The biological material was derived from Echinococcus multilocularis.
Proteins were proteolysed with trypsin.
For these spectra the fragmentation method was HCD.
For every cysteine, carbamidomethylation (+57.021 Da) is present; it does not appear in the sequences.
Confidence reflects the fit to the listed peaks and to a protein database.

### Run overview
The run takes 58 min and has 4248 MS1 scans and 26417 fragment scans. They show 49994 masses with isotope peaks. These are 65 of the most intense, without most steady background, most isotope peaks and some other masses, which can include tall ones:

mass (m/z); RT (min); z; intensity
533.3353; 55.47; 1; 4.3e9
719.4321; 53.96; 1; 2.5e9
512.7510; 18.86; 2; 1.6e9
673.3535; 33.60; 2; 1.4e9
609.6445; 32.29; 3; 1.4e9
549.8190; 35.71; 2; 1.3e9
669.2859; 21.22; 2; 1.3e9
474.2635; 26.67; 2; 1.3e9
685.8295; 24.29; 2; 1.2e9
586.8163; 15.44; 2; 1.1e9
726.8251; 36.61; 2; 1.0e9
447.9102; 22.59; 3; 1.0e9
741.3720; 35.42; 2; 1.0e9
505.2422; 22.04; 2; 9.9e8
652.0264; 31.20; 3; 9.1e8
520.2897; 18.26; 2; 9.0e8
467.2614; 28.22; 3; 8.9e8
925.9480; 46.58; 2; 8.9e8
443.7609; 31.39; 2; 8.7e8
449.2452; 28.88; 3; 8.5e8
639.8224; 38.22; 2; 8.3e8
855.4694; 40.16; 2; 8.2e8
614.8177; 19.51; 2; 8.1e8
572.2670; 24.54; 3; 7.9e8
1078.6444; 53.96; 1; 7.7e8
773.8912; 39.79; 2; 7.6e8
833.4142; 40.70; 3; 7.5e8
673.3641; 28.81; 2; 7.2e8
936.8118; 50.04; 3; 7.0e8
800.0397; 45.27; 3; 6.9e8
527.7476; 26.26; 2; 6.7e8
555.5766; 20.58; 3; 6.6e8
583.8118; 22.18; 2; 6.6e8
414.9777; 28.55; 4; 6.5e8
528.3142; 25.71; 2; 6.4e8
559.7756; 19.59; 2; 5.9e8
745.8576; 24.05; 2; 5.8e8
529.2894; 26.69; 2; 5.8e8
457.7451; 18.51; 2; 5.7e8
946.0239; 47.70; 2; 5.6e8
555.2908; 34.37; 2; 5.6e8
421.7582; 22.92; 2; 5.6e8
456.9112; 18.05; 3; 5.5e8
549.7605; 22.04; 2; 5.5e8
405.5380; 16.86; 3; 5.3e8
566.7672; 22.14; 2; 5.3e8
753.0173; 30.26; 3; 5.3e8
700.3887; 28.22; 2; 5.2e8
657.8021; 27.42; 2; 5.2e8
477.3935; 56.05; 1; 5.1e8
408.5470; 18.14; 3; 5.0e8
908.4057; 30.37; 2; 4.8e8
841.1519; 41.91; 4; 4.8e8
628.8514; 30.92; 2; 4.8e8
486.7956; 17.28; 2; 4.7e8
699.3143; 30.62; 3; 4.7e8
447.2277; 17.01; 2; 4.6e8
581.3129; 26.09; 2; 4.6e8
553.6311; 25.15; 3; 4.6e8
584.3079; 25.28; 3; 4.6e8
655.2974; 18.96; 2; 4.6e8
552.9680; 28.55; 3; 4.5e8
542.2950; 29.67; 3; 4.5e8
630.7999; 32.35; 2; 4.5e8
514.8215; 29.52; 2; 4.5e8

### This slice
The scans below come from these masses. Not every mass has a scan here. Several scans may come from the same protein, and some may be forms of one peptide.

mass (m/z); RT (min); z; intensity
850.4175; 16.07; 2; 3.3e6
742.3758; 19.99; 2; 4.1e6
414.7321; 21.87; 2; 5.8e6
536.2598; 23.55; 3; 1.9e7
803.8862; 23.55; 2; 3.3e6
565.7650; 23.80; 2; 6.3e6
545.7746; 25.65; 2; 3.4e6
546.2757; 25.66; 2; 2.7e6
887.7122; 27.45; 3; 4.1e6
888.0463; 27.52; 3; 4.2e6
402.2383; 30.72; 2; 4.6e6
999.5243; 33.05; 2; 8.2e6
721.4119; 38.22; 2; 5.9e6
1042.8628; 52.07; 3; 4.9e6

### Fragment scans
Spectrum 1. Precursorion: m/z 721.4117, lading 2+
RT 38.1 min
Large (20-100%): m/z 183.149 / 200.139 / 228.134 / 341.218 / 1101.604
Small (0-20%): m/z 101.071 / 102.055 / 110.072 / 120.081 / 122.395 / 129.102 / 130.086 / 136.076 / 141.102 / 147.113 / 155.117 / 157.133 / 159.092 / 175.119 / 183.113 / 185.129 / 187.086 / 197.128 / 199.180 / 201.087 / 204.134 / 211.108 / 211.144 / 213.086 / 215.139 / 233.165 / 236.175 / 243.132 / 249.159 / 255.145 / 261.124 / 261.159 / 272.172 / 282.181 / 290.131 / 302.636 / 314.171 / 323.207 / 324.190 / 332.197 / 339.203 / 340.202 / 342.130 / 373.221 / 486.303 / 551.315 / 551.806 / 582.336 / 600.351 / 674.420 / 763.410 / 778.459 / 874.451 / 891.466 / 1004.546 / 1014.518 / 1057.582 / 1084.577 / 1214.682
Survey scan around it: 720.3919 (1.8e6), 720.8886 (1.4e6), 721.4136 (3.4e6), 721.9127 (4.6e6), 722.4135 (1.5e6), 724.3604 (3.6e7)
Call: NLLPLQYNLTPR (high)
Identified fragments:
- y1, 175.119
- y2, 272.172
- y3, 373.221
- y4, 486.303
- y5, 600.351
- y6, 763.410
- y7, 891.466
- y8, 1004.546
- y9, 1101.604
- y10, 1214.682
- b2, 228.134
- b3, 341.218
- y2-NH3, 255.145
- y5-H2O, 582.336
- y9-NH3, 1084.577
- b2-NH3, 211.108
- b3-H2O, 323.207
- b3-NH3, 324.190
- a2, 200.139
- int LP-CO, 183.149
- int LT-H2O, 197.128
- int LP, 211.144
- int LT, 215.139
- int PLQ, 339.203
- immonium Q, 101.071
- immonium Y, 136.076

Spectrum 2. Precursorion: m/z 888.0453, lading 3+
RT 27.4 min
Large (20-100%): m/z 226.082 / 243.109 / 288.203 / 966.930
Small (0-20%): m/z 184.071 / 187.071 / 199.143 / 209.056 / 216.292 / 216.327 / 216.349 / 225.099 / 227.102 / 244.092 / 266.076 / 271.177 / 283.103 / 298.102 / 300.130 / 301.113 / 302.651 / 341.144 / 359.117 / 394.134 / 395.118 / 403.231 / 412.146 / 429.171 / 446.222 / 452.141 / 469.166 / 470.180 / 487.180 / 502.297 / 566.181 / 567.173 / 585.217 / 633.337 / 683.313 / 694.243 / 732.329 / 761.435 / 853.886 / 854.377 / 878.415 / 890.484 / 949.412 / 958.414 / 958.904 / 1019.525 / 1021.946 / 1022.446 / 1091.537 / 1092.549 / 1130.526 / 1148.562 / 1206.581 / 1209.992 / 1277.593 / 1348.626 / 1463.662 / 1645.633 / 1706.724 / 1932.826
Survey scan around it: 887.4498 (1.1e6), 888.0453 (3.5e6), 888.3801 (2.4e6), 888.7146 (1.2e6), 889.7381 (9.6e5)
Call: NQGEGDQPENEDAEEEEKMVDLR selected as M+1 (high)
Identified fragments:
- y2, 288.203
- y3, 403.231
- y4, 502.297
- y5, 633.337
- y6, 761.435
- y7, 890.484
- y8, 1019.525
- y9, 1148.562
- y10, 1277.593
- y11, 1348.626
- y12, 1463.662
- y12++, 732.329
- y14, 1706.724
- y14++, 853.886
- y16, 1932.826
- y16++, 966.930
- y21++, 1209.992
- b2, 243.109
- b3, 300.130
- b4, 429.171
- y2-NH3, 271.177
- y16-NH3++, 958.414
- y17-H2O++, 1021.946
- y17-NH3++, 1022.446
- b2-H2O, 225.099
- b2-NH3, 226.082
- b3-NH3, 283.103
- b4-NH3, 412.146
- b5-NH3, 469.166
- int GE, 187.071
- int PE, 227.102
- int DQ, 244.092
- int GDQ, 301.113
- int DQP, 341.144
- int NED, 359.117
- int PENED, 585.217

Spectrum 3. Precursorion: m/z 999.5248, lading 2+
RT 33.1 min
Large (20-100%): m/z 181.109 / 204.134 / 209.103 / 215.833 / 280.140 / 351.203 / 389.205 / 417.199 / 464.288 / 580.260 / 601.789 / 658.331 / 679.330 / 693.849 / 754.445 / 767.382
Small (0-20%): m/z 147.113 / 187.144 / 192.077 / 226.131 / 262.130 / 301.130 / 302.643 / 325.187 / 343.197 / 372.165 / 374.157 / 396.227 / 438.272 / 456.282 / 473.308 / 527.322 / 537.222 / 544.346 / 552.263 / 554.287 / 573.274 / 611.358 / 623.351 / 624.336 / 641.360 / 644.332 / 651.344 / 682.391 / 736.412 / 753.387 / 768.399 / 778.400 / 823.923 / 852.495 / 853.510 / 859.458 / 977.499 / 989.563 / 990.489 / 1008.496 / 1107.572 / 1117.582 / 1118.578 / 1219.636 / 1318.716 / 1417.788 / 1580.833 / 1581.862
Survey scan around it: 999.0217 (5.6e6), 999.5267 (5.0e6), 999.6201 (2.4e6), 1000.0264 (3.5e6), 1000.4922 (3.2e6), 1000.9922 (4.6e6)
Call: not identified

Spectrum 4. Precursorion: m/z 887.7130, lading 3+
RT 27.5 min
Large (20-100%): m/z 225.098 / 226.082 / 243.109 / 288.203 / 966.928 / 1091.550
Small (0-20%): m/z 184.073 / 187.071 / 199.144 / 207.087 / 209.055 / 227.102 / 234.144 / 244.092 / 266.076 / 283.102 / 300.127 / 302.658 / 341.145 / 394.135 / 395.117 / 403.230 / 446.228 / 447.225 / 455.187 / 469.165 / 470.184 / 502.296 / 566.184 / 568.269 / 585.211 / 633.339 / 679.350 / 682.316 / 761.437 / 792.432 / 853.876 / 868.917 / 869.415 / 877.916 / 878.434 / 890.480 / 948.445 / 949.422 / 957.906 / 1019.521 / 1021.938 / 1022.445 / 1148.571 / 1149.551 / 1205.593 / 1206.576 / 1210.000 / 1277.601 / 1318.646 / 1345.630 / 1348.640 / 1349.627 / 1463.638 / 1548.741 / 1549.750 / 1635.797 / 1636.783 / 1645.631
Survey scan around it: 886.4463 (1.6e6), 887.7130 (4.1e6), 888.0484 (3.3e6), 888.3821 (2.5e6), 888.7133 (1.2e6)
Call: NQGEGDQPENEDAEEEEKMVDLR (high)
Identified fragments:
- y2, 288.203
- y3, 403.230
- y4, 502.296
- y5, 633.339
- y6, 761.437
- y7, 890.480
- y8, 1019.521
- y9, 1148.571
- y10, 1277.601
- y11, 1348.640
- y14++, 853.876
- y16++, 966.928
- y21++, 1210.000
- b2, 243.109
- b3, 300.127
- y17-H2O++, 1021.938
- y17-NH3++, 1022.445
- b2-H2O, 225.098
- b2-NH3, 226.082
- b3-NH3, 283.102
- b5-NH3, 469.165
- int GE, 187.071
- int PE, 227.102
- int DQ, 244.092
- int DQP, 341.145
- int PENED, 585.211

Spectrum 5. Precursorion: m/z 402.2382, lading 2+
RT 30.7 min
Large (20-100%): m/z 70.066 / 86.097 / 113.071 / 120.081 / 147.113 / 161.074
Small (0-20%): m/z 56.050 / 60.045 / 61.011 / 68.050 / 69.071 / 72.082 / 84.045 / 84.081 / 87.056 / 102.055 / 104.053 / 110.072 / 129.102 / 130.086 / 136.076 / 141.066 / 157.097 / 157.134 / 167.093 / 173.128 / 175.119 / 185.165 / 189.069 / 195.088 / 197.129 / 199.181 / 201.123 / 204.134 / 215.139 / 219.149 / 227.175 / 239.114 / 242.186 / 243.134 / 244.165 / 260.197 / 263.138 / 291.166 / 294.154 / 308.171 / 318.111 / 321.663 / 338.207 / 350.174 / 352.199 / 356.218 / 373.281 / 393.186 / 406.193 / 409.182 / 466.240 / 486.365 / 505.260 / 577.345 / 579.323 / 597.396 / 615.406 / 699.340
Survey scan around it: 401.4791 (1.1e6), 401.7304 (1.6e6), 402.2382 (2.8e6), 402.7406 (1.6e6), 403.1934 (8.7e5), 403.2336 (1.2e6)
Call: GMELLLK (high)
Identified fragments:
- y1, 147.113
- y2, 260.197
- y3, 373.281
- y4, 486.365
- y5, 615.406
- b2, 189.069
- b3, 318.111
- y1-H2O, 129.102
- y1-NH3, 130.086
- y2-H2O, 242.186
- y5-H2O, 597.396
- a2, 161.074
- int ELL-H2O, 338.207
- int ELL, 356.218
- immonium E-H2O, 84.045
- immonium K-NH3, 84.081
- immonium L/I, 86.097
- immonium E, 102.055
- immonium M, 104.053
Likely also present: THINLIVIGHVDSGK [z=4] - y2 204.134, b2 239.114, y3 291.166, b3 352.199, y4 406.193, b4 466.240, y5 505.260, b5 579.323, y7 699.340

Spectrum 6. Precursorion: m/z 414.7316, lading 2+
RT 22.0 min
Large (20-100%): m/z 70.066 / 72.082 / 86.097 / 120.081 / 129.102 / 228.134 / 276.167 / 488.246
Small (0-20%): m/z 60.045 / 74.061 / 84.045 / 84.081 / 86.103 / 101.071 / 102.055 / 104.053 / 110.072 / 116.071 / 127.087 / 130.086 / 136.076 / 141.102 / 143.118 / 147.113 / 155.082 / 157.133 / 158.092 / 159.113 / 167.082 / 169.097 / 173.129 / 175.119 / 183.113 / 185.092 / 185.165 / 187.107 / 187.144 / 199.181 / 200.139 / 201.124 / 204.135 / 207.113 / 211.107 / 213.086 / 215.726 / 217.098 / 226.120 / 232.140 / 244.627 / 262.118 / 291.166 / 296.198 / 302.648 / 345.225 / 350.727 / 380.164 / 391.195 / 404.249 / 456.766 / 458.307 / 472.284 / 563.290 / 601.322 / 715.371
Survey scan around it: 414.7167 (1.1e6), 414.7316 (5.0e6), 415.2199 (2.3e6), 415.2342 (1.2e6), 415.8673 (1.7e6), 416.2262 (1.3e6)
Call: LNIPDTR (high)
Identified fragments:
- y1, 175.119
- y2, 276.167
- y3, 391.195
- y4, 488.246
- y4++, 244.627
- y6, 715.371
- b2, 228.134
- y1-NH3, 158.092
- b2-NH3, 211.107
- a2, 200.139
- int PD-CO, 185.092
- int PD, 213.086
- immonium P, 70.066
- immonium T, 74.061
- immonium L/I, 86.097

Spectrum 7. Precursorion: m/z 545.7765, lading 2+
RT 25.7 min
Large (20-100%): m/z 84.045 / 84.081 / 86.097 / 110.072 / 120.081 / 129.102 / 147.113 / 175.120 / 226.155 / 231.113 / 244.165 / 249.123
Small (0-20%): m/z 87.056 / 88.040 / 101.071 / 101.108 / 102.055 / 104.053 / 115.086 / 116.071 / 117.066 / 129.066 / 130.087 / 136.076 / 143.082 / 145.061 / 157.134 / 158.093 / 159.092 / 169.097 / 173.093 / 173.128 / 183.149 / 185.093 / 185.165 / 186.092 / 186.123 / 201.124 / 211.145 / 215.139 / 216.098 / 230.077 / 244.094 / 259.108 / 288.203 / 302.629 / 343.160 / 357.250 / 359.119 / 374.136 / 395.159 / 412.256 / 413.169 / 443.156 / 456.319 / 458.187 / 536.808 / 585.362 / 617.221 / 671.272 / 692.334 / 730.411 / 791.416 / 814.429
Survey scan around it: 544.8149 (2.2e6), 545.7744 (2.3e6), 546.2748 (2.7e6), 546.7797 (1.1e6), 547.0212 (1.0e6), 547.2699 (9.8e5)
Call: EFDNEVLPK (high)
Identified fragments:
- y1, 147.113
- y2, 244.165
- y3, 357.250
- y4, 456.319
- y5, 585.362
- y7, 814.429
- y1-H2O, 129.102
- y1-NH3, 130.087
- y2-H2O, 226.155
- b2-H2O, 259.108
- b3-H2O, 374.136
- b5-H2O, 617.221
- a1, 102.055
- a2, 249.123
- int LP-CO, 183.149
- int LP, 211.145
- int NE-CO, 216.098
- int DN, 230.077
- int NE, 244.094
- int NEV, 343.160
- int DNE, 359.119
- int DNEV, 458.187
- immonium E-H2O, 84.045
- immonium K-NH3, 84.081
- immonium L/I, 86.097
- immonium N, 87.056
- immonium D, 88.040
- immonium K, 101.108
- immonium F, 120.081

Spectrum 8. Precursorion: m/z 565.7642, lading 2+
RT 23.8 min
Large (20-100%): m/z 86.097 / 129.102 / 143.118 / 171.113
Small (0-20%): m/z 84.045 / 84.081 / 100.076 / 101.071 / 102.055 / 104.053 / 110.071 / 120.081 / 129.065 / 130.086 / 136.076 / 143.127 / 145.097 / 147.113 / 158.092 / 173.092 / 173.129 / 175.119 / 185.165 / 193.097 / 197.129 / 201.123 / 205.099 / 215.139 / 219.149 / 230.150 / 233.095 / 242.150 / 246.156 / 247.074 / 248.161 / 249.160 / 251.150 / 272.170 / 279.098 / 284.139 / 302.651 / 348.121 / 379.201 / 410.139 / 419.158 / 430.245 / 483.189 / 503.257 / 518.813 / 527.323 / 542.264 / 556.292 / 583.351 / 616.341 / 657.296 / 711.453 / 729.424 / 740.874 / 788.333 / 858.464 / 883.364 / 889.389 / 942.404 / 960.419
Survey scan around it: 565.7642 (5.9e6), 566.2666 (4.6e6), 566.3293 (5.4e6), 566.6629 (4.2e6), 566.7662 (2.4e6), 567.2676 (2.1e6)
Call: AVATMDYMTK (high)
Identified fragments:
- y1, 147.113
- y2, 248.161
- y3, 379.201
- y4, 542.264
- y5, 657.296
- y6, 788.333
- y8, 960.419
- b2, 171.113
- b3, 242.150
- b8, 883.364
- y1-H2O, 129.102
- y1-NH3, 130.086
- y2-H2O, 230.150
- y8-H2O, 942.404
- a2, 143.118
- int AT-CO, 145.097
- int AT, 173.092
- int TM-CO, 205.099
- int TM, 233.095
- int MD, 247.074
- int DY, 279.098
- int TMD, 348.121
- int MDY, 410.139
- int ATMD, 419.158
- immonium K-NH3, 84.081
- immonium M, 104.053
- immonium Y, 136.076

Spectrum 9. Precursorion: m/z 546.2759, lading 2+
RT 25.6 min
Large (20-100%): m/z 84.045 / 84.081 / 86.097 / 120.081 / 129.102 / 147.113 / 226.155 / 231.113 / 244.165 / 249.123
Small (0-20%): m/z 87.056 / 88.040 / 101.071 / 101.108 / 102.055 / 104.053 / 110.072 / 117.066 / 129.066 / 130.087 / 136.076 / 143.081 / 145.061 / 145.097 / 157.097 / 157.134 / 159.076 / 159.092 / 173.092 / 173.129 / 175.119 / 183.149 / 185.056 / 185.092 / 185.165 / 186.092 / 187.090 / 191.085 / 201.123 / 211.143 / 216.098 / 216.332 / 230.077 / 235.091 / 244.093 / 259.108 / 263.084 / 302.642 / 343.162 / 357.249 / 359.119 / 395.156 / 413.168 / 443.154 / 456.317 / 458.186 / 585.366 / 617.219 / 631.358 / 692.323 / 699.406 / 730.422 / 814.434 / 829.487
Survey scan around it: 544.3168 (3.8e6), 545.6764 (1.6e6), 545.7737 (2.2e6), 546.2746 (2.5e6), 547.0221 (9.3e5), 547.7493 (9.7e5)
Call: EFDNEVLPK selected as M+1 (high)
Identified fragments:
- y1, 147.113
- y2, 244.165
- y3, 357.249
- y4, 456.317
- y5, 585.366
- y6, 699.406
- y7, 814.434
- y1-H2O, 129.102
- y1-NH3, 130.087
- y2-H2O, 226.155
- b2-H2O, 259.108
- b5-H2O, 617.219
- a1, 102.055
- a2, 249.123
- int LP-CO, 183.149
- int LP, 211.143
- int NE-CO, 216.098
- int DN, 230.077
- int NE, 244.093
- int NEV, 343.162
- int DNE, 359.119
- int DNEV, 458.186
- immonium E-H2O, 84.045
- immonium K-NH3, 84.081
- immonium L/I, 86.097
- immonium N, 87.056
- immonium D, 88.040
- immonium K, 101.108
- immonium F, 120.081

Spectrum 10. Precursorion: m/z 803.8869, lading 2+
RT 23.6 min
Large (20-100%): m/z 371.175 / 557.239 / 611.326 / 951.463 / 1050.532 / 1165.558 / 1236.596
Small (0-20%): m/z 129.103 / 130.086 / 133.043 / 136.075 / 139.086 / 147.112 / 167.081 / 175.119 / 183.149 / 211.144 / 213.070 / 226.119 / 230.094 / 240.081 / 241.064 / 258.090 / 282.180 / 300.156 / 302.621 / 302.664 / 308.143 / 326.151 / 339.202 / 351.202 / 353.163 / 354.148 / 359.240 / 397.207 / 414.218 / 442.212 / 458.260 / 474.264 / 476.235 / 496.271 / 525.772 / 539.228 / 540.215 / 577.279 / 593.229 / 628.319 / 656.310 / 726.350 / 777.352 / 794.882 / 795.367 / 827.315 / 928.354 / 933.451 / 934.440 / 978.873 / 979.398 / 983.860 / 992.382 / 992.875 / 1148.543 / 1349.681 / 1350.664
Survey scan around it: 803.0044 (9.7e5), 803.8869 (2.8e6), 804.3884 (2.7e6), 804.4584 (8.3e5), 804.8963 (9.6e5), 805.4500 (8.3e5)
Call: CPIADVPQDHDALR (high)
Identified fragments:
- y1, 175.119
- y3, 359.240
- y4, 474.264
- y5, 611.326
- y6, 726.350
- y8, 951.463
- y8++, 476.235
- y9, 1050.532
- y9++, 525.772
- y10, 1165.558
- y11, 1236.596
- y12, 1349.681
- b2, 258.090
- b3, 371.175
- b4, 442.212
- b5, 557.239
- b6, 656.310
- y8-H2O, 933.451
- y8-NH3, 934.440
- y10-NH3, 1148.543
- b2-H2O, 240.081
- b3-H2O, 353.163
- b5-H2O, 539.228
- a1, 133.043
- a2, 230.094
- a4, 414.218
- prec-H2O++, 794.882
- prec-NH3++, 795.367
- int PI-CO, 183.149
- int PI, 211.144
- int PQ, 226.119
- int PIA, 282.180
- int IAD, 300.156
- int PIAD, 397.207
- int PQDHD, 593.229

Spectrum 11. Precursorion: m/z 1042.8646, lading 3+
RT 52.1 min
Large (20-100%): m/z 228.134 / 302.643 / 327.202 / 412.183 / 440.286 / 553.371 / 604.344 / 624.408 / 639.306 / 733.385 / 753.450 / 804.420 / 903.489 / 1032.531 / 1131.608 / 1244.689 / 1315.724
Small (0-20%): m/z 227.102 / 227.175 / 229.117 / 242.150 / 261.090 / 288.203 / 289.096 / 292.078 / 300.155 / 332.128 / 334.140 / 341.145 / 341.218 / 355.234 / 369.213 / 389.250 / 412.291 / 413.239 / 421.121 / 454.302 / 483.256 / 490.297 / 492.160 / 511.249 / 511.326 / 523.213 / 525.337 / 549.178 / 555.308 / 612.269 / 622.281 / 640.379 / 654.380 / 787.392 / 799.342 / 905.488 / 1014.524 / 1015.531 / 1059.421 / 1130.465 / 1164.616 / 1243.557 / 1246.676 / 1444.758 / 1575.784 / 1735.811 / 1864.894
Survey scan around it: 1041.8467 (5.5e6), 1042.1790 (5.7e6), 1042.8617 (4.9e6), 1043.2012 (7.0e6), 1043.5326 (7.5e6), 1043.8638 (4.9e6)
Call: VVQLIAEPENAVQCMEAIVEVAENTTIR (high)
Identified fragments:
- y2, 288.203
- y3, 389.250
- y4, 490.297
- y5, 604.344
- y6, 733.385
- y7, 804.420
- y8, 903.489
- y9, 1032.531
- y10, 1131.608
- y11, 1244.689
- y12, 1315.724
- y13, 1444.758
- y14, 1575.784
- b3, 327.202
- b4, 440.286
- b5, 553.371
- b6, 624.408
- b7, 753.450
- b11, 1164.616
- y7-NH3, 787.392
- y9-H2O, 1014.524
- b12-NH3, 1246.676
- b17-H2O, 1864.894
- a4, 412.291
- int EP, 227.102
- int LI, 227.175
- int VQ, 228.134
- int VE, 229.117
- int QL, 242.150
- int ME, 261.090
- int QC, 289.096
- int CM, 292.078
- int EVA, 300.155
- int MEA, 332.128
- int PEN, 341.145
- int VQL, 341.218
- int QLI, 355.234
- int PENA, 412.183
- int EAIV, 413.239
- int CME, 421.121
- int VQLI, 454.302
- int CMEA, 492.160
- int PENAV, 511.249
- int QCME, 549.178
- int PENAVQ, 639.306
- y9-H2O isotope, 1015.531

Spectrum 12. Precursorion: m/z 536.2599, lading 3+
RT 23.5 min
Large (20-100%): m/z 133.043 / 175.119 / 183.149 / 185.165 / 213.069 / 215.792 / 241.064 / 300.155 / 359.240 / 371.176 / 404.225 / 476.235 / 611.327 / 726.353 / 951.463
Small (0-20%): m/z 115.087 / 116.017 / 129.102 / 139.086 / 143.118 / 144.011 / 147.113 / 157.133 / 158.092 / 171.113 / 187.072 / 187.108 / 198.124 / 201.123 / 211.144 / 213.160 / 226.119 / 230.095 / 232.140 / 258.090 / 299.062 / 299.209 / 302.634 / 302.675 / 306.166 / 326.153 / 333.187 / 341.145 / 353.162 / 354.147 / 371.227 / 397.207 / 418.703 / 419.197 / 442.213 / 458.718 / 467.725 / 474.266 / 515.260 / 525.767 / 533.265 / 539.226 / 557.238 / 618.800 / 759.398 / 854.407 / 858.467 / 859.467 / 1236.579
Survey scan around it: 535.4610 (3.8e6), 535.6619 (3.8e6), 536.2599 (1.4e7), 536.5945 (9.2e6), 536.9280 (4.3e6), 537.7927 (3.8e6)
The same neutral mass as scan 10, in a different charge state and at about the same time. Recurring here: that scan's y1, y3, y4, y5, y6, y8, y8++ and y9++.
Call: CPIADVPQDHDALR (high)
Identified fragments:
- y1, 175.119
- y3, 359.240
- y4, 474.266
- y5, 611.327
- y5++, 306.166
- y6, 726.353
- y7, 854.407
- y8, 951.463
- y8++, 476.235
- y9++, 525.767
- y11++, 618.800
- b2, 258.090
- b3, 371.176
- b4, 442.213
- b5, 557.238
- y1-NH3, 158.092
- y7-H2O++, 418.703
- y7-NH3++, 419.197
- y8-NH3++, 467.725
- b3-H2O, 353.162
- b5-H2O, 539.226
- a1, 133.043
- a2, 230.095
- int PI-CO, 183.149
- int AD, 187.072
- int PQ-CO, 198.124
- int PI, 211.144
- int PQ, 226.119
- int IAD, 300.155
- int PQD, 341.145
- int PIAD, 397.207

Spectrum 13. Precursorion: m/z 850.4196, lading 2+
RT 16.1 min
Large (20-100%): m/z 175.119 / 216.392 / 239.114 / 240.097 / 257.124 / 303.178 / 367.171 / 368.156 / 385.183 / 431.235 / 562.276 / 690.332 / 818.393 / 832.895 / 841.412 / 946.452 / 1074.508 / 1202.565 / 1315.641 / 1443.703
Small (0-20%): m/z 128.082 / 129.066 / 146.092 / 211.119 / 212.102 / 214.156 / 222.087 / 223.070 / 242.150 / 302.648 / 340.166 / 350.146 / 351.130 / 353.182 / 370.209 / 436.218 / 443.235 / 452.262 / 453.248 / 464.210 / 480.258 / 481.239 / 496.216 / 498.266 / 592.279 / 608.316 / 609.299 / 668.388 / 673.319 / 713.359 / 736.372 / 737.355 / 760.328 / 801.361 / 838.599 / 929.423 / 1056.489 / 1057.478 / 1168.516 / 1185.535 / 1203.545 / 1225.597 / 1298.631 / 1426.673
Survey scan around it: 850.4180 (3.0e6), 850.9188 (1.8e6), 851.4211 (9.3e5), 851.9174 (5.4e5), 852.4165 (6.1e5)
Call: QQQLQQQQQMQQR (high)
Identified fragments:
- y1, 175.119
- y2, 303.178
- y3, 431.235
- y4, 562.276
- y5, 690.332
- y6, 818.393
- y7, 946.452
- y8, 1074.508
- y9, 1202.565
- y10, 1315.641
- y11, 1443.703
- b2, 257.124
- b3, 385.183
- b4, 498.266
- y6-NH3, 801.361
- y7-NH3, 929.423
- y8-NH3, 1057.478
- y9-NH3, 1185.535
- y10-NH3, 1298.631
- y11-NH3, 1426.673
- b2-H2O, 239.114
- b2-NH3, 240.097
- b3-H2O, 367.171
- b3-NH3, 368.156
- b4-H2O, 480.258
- b4-NH3, 481.239
- b5-H2O, 608.316
- b5-NH3, 609.299
- b6-H2O, 736.372
- b6-NH3, 737.355
- prec-H2O++, 841.412
- int QL-CO, 214.156
- int QL, 242.150
- int QQL, 370.209

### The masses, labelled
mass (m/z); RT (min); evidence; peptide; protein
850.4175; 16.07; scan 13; QQQLQQQQQMQQR; Heterogeneous nuclear ribonucleoprotein k (A0A068Y224)
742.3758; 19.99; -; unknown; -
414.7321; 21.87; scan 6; LNIPDTR; Heterogeneous nuclear ribonucleoprotein k (A0A068Y224)
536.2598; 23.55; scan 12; CPIADVPQDHDALR; 1 acyl sn glycerol 3 phosphate acyltransferase (A0A068Y4E7)
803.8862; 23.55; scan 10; CPIADVPQDHDALR; 1 acyl sn glycerol 3 phosphate acyltransferase (A0A068Y4E7)
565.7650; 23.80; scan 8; AVATMDYMTK; 1 acyl sn glycerol 3 phosphate acyltransferase (A0A068Y4E7)
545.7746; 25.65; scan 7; EFDNEVLPK; Heterogeneous nuclear ribonucleoprotein k (A0A068Y224)
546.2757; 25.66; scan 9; EFDNEVLPK selected as M+1; Heterogeneous nuclear ribonucleoprotein k (A0A068Y224)
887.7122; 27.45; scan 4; NQGEGDQPENEDAEEEEKMVDLR; Heterogeneous nuclear ribonucleoprotein k (A0A068Y224)
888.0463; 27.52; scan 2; NQGEGDQPENEDAEEEEKMVDLR selected as M+1; Heterogeneous nuclear ribonucleoprotein k (A0A068Y224)
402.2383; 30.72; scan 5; GMELLLK; 1 acyl sn glycerol 3 phosphate acyltransferase (A0A068Y4E7)
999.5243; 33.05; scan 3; unknown; -
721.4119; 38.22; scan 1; NLLPLQYNLTPR; 1 acyl sn glycerol 3 phosphate acyltransferase (A0A068Y4E7)
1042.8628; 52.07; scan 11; VVQLIAEPENAVQCMEAIVEVAENTTIR; Heterogeneous nuclear ribonucleoprotein k (A0A068Y224)

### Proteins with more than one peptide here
- Scans 1, 5, 8, 10 and 12: 4 peptides of 1 acyl sn glycerol 3 phosphate acyltransferase (EmuJ_000439000, A0A068Y4E7). These scans cover residues 144-153, 188-199, 202-208 and 258-271 of its 424 residues.
- Scans 2, 4, 6, 7, 9, 11 and 13: 5 peptides of Heterogeneous nuclear ribonucleoprotein k (EmuJ_000316300, A0A068Y224). These scans cover residues 7-15, 58-64, 118-140, 185-212 and 299-311 of its 543 residues.